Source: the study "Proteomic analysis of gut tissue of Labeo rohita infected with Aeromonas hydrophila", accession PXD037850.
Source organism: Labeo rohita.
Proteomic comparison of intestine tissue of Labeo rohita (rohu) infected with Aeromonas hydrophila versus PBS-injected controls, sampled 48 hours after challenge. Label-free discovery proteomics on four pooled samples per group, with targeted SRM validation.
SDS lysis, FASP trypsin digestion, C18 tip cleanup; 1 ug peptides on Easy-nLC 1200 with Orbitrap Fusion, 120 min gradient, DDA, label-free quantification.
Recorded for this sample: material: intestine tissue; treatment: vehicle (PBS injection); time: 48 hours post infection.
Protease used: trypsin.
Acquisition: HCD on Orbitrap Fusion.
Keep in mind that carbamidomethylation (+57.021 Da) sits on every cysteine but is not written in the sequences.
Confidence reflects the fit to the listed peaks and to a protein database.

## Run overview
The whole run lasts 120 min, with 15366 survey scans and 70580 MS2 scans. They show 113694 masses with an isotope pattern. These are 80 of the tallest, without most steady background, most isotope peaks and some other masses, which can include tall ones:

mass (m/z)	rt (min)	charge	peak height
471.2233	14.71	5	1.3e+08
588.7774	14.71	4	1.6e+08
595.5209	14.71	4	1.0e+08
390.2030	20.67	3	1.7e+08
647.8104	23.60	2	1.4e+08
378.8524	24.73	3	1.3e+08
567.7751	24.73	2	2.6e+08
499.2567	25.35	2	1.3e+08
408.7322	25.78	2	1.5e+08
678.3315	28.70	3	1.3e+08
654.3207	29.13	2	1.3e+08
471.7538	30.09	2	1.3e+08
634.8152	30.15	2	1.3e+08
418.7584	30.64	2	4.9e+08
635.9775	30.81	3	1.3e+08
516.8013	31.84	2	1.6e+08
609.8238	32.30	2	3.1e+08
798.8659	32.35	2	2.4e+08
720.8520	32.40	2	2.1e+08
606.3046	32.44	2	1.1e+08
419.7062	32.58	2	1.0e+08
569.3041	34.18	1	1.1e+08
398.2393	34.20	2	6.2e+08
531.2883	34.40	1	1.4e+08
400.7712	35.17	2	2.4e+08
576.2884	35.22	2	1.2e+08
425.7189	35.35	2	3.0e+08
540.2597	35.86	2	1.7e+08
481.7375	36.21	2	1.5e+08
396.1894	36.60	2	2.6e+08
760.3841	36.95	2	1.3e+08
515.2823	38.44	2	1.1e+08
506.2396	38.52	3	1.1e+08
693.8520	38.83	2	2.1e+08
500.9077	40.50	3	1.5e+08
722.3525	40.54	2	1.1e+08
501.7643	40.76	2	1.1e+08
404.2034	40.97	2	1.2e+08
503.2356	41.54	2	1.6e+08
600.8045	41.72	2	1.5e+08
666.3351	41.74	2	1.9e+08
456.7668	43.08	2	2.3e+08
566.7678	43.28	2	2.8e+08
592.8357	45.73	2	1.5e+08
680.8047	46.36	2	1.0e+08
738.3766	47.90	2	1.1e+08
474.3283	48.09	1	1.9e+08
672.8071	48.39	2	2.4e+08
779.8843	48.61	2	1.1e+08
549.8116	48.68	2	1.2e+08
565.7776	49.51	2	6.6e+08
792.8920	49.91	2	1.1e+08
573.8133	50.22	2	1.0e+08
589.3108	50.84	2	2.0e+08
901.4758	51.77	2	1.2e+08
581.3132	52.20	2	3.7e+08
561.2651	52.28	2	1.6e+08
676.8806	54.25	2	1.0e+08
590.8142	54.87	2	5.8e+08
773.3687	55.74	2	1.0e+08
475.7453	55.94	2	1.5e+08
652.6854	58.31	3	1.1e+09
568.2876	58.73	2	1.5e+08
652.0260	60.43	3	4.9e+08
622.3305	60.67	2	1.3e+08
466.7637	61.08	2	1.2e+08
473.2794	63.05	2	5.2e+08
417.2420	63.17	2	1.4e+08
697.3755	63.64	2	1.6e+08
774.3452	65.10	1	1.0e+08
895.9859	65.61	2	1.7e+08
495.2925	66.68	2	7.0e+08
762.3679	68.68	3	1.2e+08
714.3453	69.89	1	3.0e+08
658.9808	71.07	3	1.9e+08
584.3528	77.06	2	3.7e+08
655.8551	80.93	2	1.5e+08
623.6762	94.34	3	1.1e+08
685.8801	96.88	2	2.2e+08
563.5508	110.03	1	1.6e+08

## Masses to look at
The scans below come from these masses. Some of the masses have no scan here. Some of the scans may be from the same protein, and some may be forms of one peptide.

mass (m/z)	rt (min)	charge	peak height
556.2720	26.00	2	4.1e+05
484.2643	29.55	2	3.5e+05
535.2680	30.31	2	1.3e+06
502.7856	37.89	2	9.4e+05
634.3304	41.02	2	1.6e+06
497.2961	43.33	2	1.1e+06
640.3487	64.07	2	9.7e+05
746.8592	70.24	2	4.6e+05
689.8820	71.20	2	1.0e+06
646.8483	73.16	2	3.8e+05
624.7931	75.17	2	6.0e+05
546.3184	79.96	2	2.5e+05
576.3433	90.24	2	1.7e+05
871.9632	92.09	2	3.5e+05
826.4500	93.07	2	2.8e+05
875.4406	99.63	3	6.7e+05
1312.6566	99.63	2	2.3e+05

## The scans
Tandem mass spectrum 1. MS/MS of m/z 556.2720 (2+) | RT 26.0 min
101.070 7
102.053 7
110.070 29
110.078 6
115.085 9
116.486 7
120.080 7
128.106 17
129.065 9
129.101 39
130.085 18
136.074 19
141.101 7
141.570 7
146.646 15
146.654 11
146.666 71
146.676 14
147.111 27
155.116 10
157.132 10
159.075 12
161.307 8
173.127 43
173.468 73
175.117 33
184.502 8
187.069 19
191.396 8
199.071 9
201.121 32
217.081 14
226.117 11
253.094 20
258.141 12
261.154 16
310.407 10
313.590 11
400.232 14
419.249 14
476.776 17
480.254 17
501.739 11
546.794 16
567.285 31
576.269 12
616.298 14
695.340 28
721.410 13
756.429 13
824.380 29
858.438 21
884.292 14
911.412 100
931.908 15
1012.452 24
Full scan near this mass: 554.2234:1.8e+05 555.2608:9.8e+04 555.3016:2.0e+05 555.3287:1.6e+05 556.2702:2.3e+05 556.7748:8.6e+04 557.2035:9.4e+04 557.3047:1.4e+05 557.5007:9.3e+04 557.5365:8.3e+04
Peak labels: {"y1": 175.117, "y4": 480.254, "y5": 567.285, "y6": 695.340, "y7": 824.380, "y8": 911.412, "y9": 1012.452, "b2": 201.121, "a2": 173.127, "Imm-Q": 101.070, "Imm-E": 102.053, "Imm-F": 120.080}
Likeliest peptide: VTSEQSGTFR
Probability: 99%

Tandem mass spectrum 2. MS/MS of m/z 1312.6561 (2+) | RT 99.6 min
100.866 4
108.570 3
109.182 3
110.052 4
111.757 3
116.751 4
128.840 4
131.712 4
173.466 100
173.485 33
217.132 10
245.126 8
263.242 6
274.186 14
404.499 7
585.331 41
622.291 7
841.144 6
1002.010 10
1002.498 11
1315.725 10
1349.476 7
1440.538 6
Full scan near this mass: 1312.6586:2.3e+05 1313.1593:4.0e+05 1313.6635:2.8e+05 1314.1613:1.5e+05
Peak labels: {"y2": 274.186, "y5": 585.331, "y11": 1315.725, "y17(2+)": 1002.010}
Likeliest peptide: ETPFFPQEEGFTFLQQIPVDVR
Probability: 60%

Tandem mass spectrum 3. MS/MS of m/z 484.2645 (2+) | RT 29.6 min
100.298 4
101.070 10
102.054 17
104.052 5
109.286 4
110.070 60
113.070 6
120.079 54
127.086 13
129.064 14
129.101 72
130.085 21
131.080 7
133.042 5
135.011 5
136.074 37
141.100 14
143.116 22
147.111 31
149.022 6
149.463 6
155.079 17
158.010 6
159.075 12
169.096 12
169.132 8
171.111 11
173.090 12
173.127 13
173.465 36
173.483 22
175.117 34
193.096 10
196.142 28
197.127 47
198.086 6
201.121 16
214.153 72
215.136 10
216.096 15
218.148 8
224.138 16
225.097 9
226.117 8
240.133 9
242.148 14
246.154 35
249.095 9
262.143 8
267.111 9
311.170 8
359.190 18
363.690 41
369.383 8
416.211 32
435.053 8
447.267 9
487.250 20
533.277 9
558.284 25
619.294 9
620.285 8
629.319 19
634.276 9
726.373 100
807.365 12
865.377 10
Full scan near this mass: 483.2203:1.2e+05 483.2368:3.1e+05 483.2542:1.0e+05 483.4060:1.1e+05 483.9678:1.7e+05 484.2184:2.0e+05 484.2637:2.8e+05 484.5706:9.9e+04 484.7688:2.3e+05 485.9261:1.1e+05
Peak labels: {"y1": 147.111, "y3": 359.190, "y4": 416.211, "y5": 487.250, "y6": 558.284, "y7": 629.319, "y8": 726.373, "y8(2+)": 363.690, "b2": 242.148, "y1-H2O": 129.101, "y1-NH3": 130.085, "b2-H2O": 224.138, "a1": 101.070, "a2": 214.153, "internal AGP": 226.117, "internal PAA": 240.133, "internal PAAA": 311.170}
Likeliest peptide: QLPAAAGPDK
Probability: 99%

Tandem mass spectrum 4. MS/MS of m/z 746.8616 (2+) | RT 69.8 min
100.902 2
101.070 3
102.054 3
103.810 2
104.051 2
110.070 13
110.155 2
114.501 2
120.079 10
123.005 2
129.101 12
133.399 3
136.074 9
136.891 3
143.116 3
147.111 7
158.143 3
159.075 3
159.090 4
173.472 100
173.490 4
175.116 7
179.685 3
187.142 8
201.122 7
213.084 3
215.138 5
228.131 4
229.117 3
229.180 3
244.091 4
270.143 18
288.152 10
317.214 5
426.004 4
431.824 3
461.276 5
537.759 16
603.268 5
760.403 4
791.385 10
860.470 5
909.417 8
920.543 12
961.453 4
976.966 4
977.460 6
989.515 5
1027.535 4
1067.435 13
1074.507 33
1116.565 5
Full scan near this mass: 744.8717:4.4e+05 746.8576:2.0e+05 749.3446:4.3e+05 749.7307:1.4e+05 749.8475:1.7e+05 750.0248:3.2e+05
Peak labels: {"y1": 147.111, "y3": 317.214, "y8": 791.385, "y9": 977.460, "y10": 1074.507, "y10(2+)": 537.759, "b3": 288.152, "y1-H2O": 129.101, "b3-H2O": 270.143, "internal GGL": 228.131, "Imm-Q": 101.070, "Imm-M": 104.051, "Imm-W": 159.090}
Likeliest peptide: SSLMPWSDQSGGLK
Probability: 95%

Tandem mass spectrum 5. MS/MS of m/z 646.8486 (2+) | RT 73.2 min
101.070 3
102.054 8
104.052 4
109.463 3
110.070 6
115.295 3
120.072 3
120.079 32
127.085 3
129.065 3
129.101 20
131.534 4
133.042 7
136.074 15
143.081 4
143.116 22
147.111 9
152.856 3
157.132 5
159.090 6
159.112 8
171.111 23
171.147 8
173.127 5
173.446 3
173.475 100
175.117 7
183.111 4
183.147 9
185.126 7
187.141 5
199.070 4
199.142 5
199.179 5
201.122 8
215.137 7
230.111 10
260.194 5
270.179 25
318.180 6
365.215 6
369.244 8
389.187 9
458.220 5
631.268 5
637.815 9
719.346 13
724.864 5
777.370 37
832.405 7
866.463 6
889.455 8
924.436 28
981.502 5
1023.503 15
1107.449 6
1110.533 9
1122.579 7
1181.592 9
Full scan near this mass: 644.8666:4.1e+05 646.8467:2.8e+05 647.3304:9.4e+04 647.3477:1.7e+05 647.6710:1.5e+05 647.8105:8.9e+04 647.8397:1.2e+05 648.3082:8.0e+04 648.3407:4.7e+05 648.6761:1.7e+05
Peak labels: {"y1": 147.111, "y3": 365.215, "y7": 777.370, "y7(2+)": 389.187, "y8": 924.436, "y9": 1023.503, "y10": 1122.579, "b2": 171.111, "b3": 270.179, "b4": 369.244, "y1-H2O": 129.101, "b10-H2O": 981.502, "a2": 143.116, "internal PADEAF": 631.268, "Imm-E": 102.054, "Imm-F": 120.079}
Likeliest peptide: AVVVFPADEAFK
Probability: 99%

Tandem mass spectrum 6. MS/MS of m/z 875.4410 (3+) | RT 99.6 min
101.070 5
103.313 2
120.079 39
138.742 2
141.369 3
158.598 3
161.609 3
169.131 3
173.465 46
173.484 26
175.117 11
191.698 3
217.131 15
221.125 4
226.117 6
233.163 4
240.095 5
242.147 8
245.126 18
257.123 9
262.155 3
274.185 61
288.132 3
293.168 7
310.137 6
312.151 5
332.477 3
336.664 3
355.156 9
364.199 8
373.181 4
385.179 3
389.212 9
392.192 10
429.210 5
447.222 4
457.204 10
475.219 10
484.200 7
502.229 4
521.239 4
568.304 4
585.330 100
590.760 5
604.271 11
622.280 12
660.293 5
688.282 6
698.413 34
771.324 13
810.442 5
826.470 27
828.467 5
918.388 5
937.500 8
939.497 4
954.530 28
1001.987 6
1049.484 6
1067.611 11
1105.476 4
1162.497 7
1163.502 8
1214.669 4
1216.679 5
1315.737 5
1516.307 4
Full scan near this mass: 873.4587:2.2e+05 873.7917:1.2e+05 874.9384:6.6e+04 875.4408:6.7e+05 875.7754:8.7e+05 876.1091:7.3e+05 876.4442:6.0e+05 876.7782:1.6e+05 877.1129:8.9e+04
Peak labels: {"y1": 175.117, "y2": 274.185, "y3": 389.212, "y5": 585.330, "y5(2+)": 293.168, "y6": 698.413, "y7": 826.470, "y8": 954.530, "y9": 1067.611, "y10": 1214.669, "y11": 1315.737, "b4": 475.219, "b5": 622.280, "b9": 1105.476, "b10": 1162.497, "y5-NH3": 568.304, "y8-NH3": 937.500, "b3-H2O": 310.137, "b4-H2O": 457.204, "b5-H2O": 604.271, "a4": 447.222, "internal PF-CO": 217.131, "internal PQ": 226.117, "internal LQ": 242.147, "internal PF": 245.126, "internal QQ": 257.123, "internal PVD": 312.151, "internal PQE": 355.156, "internal FPQ": 373.181, "internal PFF": 392.192, "internal PQEE": 484.200, "internal FPQE": 502.229, "Imm-Q": 101.070, "Imm-F": 120.079, "b10+i": 1163.502}
Likeliest peptide: ETPFFPQEEGFTFLQQIPVDVR
Probability: 99%

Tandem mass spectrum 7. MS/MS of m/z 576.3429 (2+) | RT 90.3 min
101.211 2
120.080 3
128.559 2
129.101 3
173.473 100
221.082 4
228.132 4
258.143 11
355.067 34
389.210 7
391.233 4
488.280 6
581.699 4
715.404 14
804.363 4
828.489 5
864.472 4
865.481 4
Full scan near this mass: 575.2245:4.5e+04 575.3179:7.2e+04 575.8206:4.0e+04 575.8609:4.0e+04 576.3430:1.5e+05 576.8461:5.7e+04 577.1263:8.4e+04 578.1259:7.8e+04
Peak labels: {"y3": 389.210, "y4": 488.280, "y6": 715.404, "y7": 828.489, "y1-H2O": 129.101, "y2-NH3": 258.143}
Likeliest peptide: [Gln->pyro-Glu]-QVILNLVNQK
Probability: 90%

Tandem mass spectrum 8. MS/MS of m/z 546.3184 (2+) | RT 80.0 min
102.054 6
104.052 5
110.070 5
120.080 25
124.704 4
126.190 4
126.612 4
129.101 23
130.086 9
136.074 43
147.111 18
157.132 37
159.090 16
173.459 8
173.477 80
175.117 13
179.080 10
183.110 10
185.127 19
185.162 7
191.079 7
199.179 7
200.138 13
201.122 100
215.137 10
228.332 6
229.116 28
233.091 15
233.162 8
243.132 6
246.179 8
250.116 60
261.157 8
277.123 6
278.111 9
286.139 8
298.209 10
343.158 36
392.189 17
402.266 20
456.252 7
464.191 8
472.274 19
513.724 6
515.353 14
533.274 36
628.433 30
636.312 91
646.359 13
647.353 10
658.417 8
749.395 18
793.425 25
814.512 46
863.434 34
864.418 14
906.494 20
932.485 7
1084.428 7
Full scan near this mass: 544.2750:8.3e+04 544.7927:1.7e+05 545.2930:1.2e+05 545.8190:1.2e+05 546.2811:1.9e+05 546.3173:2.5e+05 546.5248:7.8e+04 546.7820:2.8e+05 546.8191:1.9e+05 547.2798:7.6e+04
Peak labels: {"y1": 147.111, "y2": 246.179, "y4": 402.266, "y5": 515.353, "y6": 628.433, "y7": 814.512, "b2": 278.111, "b3": 464.191, "y1-H2O": 129.101, "y1-NH3": 130.086, "a2": 250.116, "Imm-Y": 136.074, "Imm-W": 159.090}
Likeliest peptide: NYWLIGVVK
Probability: 99%
Probably mixed in: DLNLPFGGMK, charge 2, m/z 546.28; its peaks: b2 229.116, b3 343.158, y6 636.312, y7 749.395, y8 863.434

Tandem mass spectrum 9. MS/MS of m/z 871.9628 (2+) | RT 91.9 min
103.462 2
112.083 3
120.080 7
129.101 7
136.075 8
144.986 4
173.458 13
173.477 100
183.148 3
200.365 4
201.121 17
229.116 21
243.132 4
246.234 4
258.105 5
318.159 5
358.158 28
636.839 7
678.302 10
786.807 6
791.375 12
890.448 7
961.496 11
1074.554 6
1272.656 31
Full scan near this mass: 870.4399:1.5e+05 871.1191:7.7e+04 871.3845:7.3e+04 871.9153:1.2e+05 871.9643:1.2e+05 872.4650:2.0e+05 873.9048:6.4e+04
Peak labels: {"y7": 678.302, "y8": 791.375, "y9": 890.448, "y10": 961.496, "y11": 1074.554, "y13": 1272.656, "y13(2+)": 636.839, "b2": 229.116, "b3": 358.158, "y1-H2O": 129.101, "a2": 201.121, "internal LE": 243.132}
Likeliest peptide: DLELPTIAVIGDQSSGK
Probability: 90%

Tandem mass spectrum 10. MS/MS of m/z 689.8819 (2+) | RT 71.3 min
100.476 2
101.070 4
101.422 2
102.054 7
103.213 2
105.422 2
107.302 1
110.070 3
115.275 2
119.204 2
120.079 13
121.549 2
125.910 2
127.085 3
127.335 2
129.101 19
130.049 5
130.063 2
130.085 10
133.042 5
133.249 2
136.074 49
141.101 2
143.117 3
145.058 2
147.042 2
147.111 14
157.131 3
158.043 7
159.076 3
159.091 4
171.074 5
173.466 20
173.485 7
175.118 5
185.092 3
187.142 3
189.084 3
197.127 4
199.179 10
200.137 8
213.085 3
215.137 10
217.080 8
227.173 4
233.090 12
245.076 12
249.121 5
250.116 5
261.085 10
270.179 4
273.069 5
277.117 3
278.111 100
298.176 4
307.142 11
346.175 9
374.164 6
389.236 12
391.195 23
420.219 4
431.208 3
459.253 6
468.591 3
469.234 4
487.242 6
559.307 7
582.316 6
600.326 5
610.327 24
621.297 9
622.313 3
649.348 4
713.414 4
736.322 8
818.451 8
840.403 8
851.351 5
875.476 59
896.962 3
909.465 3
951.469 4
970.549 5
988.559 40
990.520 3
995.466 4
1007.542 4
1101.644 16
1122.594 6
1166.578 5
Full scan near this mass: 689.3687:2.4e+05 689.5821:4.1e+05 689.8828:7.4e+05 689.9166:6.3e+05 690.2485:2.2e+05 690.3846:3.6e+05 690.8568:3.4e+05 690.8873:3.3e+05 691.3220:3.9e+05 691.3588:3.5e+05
Peak labels: {"y1": 147.111, "y3": 389.236, "y7": 818.451, "y8": 875.476, "y9": 988.559, "y10": 1101.644, "b2": 278.111, "b3": 391.195, "b9": 990.520, "y1-H2O": 129.101, "y1-NH3": 130.085, "y9-H2O": 970.549, "b2-NH3": 261.085, "b3-NH3": 374.164, "a2": 250.116, "internal GT": 159.076, "internal TI-CO": 187.142, "internal TI-H2O": 197.127, "internal IL-CO": 199.179, "internal TI": 215.137, "internal IL": 227.173, "Imm-E": 102.054, "Imm-Y": 136.074}
Likeliest peptide: YNILGTNTILEK
Probability: 70%
Alternatives: YNILGTNTIIEK - 30%
Leucine and isoleucine cannot be told apart here.

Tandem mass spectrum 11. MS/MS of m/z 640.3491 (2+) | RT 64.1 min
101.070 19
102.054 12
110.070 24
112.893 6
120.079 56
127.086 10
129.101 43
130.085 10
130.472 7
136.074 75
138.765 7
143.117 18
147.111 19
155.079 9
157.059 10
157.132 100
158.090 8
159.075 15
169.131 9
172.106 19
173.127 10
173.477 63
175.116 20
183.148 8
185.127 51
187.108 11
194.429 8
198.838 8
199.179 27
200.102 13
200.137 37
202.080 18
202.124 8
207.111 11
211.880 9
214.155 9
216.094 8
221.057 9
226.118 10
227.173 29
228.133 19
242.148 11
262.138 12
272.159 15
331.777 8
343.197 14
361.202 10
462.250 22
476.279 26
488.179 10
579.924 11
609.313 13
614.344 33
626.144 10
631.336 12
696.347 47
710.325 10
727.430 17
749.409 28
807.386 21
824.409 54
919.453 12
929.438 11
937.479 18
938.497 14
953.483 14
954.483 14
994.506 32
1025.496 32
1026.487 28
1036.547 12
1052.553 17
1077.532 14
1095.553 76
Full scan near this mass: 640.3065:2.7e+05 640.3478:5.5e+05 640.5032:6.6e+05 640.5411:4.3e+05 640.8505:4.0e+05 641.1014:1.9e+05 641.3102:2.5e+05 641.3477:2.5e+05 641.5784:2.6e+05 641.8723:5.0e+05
Peak labels: {"y1": 147.111, "y2": 262.138, "y3": 361.202, "y4": 462.250, "y5": 609.313, "y6": 696.347, "y7": 824.409, "y8": 937.479, "y9": 994.506, "y10": 1095.553, "b2": 185.127, "b4": 343.197, "y1-H2O": 129.101, "y1-NH3": 130.085, "y7-NH3": 807.386, "y10-H2O": 1077.532, "a2": 157.132, "precursor-H2O(2+)": 631.336, "internal ITG": 272.159, "Imm-Q": 101.070, "Imm-F": 120.079}
Likeliest peptide: AITGLQSFTVDK
Probability: 99%

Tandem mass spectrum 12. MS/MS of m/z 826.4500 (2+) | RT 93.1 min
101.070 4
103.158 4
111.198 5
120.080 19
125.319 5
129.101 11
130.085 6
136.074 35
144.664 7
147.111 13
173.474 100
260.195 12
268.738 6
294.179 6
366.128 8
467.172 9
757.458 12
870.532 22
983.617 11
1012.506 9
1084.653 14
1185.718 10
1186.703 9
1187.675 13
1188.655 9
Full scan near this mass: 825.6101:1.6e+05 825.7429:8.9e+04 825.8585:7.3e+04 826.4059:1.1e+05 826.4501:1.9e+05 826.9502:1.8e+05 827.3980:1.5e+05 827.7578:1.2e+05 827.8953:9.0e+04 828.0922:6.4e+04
Peak labels: {"y1": 147.111, "y2": 260.195, "y7": 757.458, "y8": 870.532, "y9": 983.617, "y10": 1084.653, "y11": 1185.718, "b3": 366.128, "b4": 467.172, "y1-H2O": 129.101, "y1-NH3": 130.085, "Imm-Q": 101.070, "Imm-Y": 136.074}
Likeliest peptide: SDYTTTLLQQVAALK
Probability: 99%

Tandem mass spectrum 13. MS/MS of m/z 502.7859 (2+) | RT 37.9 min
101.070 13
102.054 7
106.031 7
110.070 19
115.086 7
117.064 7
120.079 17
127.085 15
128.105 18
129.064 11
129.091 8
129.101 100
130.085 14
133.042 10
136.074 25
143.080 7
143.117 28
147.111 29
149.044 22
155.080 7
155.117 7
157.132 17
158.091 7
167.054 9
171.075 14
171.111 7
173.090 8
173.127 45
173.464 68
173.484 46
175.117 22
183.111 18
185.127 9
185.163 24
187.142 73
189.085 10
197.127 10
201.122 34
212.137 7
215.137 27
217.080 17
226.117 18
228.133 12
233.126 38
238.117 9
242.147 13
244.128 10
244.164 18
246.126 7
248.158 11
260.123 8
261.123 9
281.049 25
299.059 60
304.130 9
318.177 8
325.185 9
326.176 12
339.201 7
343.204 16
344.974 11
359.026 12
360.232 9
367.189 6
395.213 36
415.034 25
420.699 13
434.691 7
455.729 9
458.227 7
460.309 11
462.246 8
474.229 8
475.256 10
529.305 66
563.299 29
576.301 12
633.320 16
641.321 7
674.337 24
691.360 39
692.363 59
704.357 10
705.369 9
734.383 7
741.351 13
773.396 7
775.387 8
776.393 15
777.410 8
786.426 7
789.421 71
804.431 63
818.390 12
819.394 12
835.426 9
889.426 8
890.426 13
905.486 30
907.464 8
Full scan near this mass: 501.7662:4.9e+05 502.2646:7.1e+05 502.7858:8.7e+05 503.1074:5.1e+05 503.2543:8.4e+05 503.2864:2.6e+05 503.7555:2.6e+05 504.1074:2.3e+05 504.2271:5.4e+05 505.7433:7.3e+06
Peak labels: {"y1": 147.111, "y2": 248.158, "y5": 563.299, "y6": 691.360, "y7": 804.431, "y8": 905.486, "b2": 201.122, "y1-H2O": 129.101, "y1-NH3": 130.085, "y7-H2O": 786.426, "b2-H2O": 183.111, "a2": 173.127, "Imm-Q": 101.070}
Likeliest peptide: VTLQTDVTK
Probability: 95%

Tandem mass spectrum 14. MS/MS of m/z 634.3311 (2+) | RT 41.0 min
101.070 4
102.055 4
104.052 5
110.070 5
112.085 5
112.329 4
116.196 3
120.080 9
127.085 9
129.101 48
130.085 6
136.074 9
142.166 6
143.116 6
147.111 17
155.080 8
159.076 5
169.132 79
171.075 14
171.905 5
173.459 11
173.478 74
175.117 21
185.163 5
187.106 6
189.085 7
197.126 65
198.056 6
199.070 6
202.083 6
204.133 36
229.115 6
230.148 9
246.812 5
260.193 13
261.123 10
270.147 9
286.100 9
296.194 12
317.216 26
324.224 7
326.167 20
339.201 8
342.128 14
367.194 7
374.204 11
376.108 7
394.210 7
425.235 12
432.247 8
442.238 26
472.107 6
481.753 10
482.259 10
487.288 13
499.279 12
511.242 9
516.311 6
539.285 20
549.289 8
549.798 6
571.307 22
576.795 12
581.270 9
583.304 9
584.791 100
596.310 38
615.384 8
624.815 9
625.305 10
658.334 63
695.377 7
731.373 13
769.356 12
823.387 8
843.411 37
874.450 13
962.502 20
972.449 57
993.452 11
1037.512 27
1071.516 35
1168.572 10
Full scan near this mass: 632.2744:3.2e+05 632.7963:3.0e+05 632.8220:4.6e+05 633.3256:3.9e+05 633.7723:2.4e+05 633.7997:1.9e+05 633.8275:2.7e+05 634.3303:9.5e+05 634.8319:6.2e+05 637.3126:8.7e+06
Peak labels: {"y1": 147.111, "y2": 204.133, "y3": 317.216, "y6": 658.334, "y8": 843.411, "y9": 972.449, "y10": 1071.516, "y11": 1168.572, "y11(2+)": 584.791, "b2": 197.126, "b3": 296.194, "b4": 425.235, "b5": 482.259, "y1-H2O": 129.101, "y1-NH3": 130.085, "y2-NH3": 187.106, "a2": 169.132, "internal VE": 229.115, "internal PVE": 326.167, "internal PED": 342.128, "Imm-Q": 101.070, "Imm-E": 102.055}
Likeliest peptide: VPVEGQPEDIGK
Probability: 99%

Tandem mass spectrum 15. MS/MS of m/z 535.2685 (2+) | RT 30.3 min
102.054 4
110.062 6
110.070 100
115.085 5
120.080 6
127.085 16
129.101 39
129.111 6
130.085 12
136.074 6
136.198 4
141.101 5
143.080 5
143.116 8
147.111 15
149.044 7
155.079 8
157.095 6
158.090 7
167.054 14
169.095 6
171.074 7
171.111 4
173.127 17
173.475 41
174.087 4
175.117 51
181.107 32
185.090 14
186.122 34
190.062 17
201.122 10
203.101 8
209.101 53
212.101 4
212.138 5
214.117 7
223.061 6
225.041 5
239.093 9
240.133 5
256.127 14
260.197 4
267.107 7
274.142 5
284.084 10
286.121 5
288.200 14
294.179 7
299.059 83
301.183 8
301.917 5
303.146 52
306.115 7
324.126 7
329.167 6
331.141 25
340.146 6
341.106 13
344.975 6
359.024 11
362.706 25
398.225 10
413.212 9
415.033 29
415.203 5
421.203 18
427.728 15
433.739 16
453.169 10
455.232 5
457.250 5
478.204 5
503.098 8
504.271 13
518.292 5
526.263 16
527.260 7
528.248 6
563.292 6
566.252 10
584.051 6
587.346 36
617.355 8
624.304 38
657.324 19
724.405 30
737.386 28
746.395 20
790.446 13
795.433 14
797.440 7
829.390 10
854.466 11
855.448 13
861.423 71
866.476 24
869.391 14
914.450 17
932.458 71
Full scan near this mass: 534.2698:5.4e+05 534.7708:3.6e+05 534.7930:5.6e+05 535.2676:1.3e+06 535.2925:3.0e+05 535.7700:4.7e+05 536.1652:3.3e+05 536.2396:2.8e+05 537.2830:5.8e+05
Peak labels: {"y1": 175.117, "y4": 504.271, "y5": 617.355, "y6": 746.395, "y7": 861.423, "y8": 932.458, "b2": 209.101, "b3": 324.126, "b4": 453.169, "b5": 566.252, "y1-NH3": 158.090, "y8-H2O": 914.450, "b3-H2O": 306.115, "a2": 181.107, "Imm-E": 102.054, "Imm-H": 110.070, "Imm-R": 129.111}
Likeliest peptide: HADEITIDR
Probability: 99%

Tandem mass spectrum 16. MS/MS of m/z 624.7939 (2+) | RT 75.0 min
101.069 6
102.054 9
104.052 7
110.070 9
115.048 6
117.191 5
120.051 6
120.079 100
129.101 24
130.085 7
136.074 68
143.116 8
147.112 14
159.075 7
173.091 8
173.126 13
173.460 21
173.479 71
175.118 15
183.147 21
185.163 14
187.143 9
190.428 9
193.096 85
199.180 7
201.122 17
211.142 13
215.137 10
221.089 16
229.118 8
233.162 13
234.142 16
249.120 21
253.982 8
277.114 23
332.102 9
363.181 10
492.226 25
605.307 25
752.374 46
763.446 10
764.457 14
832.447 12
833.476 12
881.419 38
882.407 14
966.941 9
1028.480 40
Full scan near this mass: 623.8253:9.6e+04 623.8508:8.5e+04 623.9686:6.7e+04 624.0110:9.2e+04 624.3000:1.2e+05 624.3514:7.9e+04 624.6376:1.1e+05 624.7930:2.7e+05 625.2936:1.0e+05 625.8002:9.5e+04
Peak labels: {"y1": 147.112, "y2": 234.142, "y3": 363.181, "y4": 492.226, "y5": 605.307, "y6": 752.374, "y7": 881.419, "y8": 1028.480, "b2": 221.089, "y1-H2O": 129.101, "y1-NH3": 130.085, "a2": 193.096, "internal FE-CO": 249.120, "internal FE": 277.114, "Imm-E": 102.054, "Imm-F": 120.079, "Imm-Y": 136.074}
Likeliest peptide: GYFEFIEESK
Probability: 99%

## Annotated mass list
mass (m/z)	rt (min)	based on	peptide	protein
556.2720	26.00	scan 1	VTSEQSGTFR	Phosphatidylinositide phosphatase SAC1-B (A0A498MGP6)
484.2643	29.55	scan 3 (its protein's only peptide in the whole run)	QLPAAAGPDK	Vacuolar protein sorting-associated protein 72 homolog (A0A498NII9) (rests on one peptide)
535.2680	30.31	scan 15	HADEITIDR	Butyrophilin subfamily 1 member A1 (A0ABQ8MJM3)
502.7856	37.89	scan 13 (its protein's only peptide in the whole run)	VTLQTDVTK	CD48 antigen (A0ABQ8L748) (rests on one peptide)
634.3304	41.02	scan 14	VPVEGQPEDIGK	Interferon-induced GTP-binding Mx3-like protein (A0A498MEK9)
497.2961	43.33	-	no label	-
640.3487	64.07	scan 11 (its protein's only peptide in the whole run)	AITGLQSFTVDK	Glutaryl-CoA dehydrogenase, mitochondrial (A0ABQ8MSY1) (rests on one peptide)
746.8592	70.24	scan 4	SSLMPWSDQSGGLK	Butyrophilin subfamily 1 member A1 (A0ABQ8MJM3)
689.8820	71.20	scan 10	YNILGTNTILEK (I or L uncertain)	Heterogeneous nuclear ribonucleoprotein U (A0ABQ8LN69)
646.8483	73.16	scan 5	AVVVFPADEAFK	Heterogeneous nuclear ribonucleoprotein U (A0ABQ8LN69)
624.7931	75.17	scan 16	GYFEFIEESK	Heterogeneous nuclear ribonucleoprotein U (A0ABQ8LN69)
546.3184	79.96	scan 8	NYWLIGVVK	a variant or close relative of Butyrophilin subfamily 1 member A1 (A0ABQ8MJM3)
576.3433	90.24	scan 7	[Gln->pyro-Glu]-QVILNLVNQK	Phosphatidylinositide phosphatase SAC1-B (A0A498MGP6)
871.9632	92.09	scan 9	DLELPTIAVIGDQSSGK	Interferon-induced GTP-binding Mx3-like protein (A0A498MEK9)
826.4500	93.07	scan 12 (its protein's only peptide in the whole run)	SDYTTTLLQQVAALK	Dedicator of cytokinesis 2 (A0A498N213) (rests on one peptide)
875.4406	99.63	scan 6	ETPFFPQEEGFTFLQQIPVDVR	Heterogeneous nuclear ribonucleoprotein U (A0ABQ8LN69)
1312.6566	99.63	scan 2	ETPFFPQEEGFTFLQQIPVDVR (uncertain)	Heterogeneous nuclear ribonucleoprotein U (A0ABQ8LN69), if the peptide is right

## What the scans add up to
- Scans 1 and 7: 2 peptides of Phosphatidylinositide phosphatase SAC1-B (ROHU_025120, A0A498MGP6). These scans cover residues 265-274 and 340-349 of its 550 residues.
- Scans 4, 8 and 15: 3 peptides of Butyrophilin subfamily 1 member A1 (H4Q32_002077, A0ABQ8MJM3) or of its close relatives.
- Scans 5, 6, 10 and 16: 4 peptides of Heterogeneous nuclear ribonucleoprotein U (H4Q32_014949, A0ABQ8LN69). These scans cover residues 215-224, 422-443, 484-495 and 562-573 of its 787 residues. Scan 2 may belong here too.
- Scans 9 and 14: 2 peptides of Interferon-induced GTP-binding Mx3-like protein (ROHU_007224, A0A498MEK9). These scans cover residues 981-997 and 1127-1138 of its 1585 residues.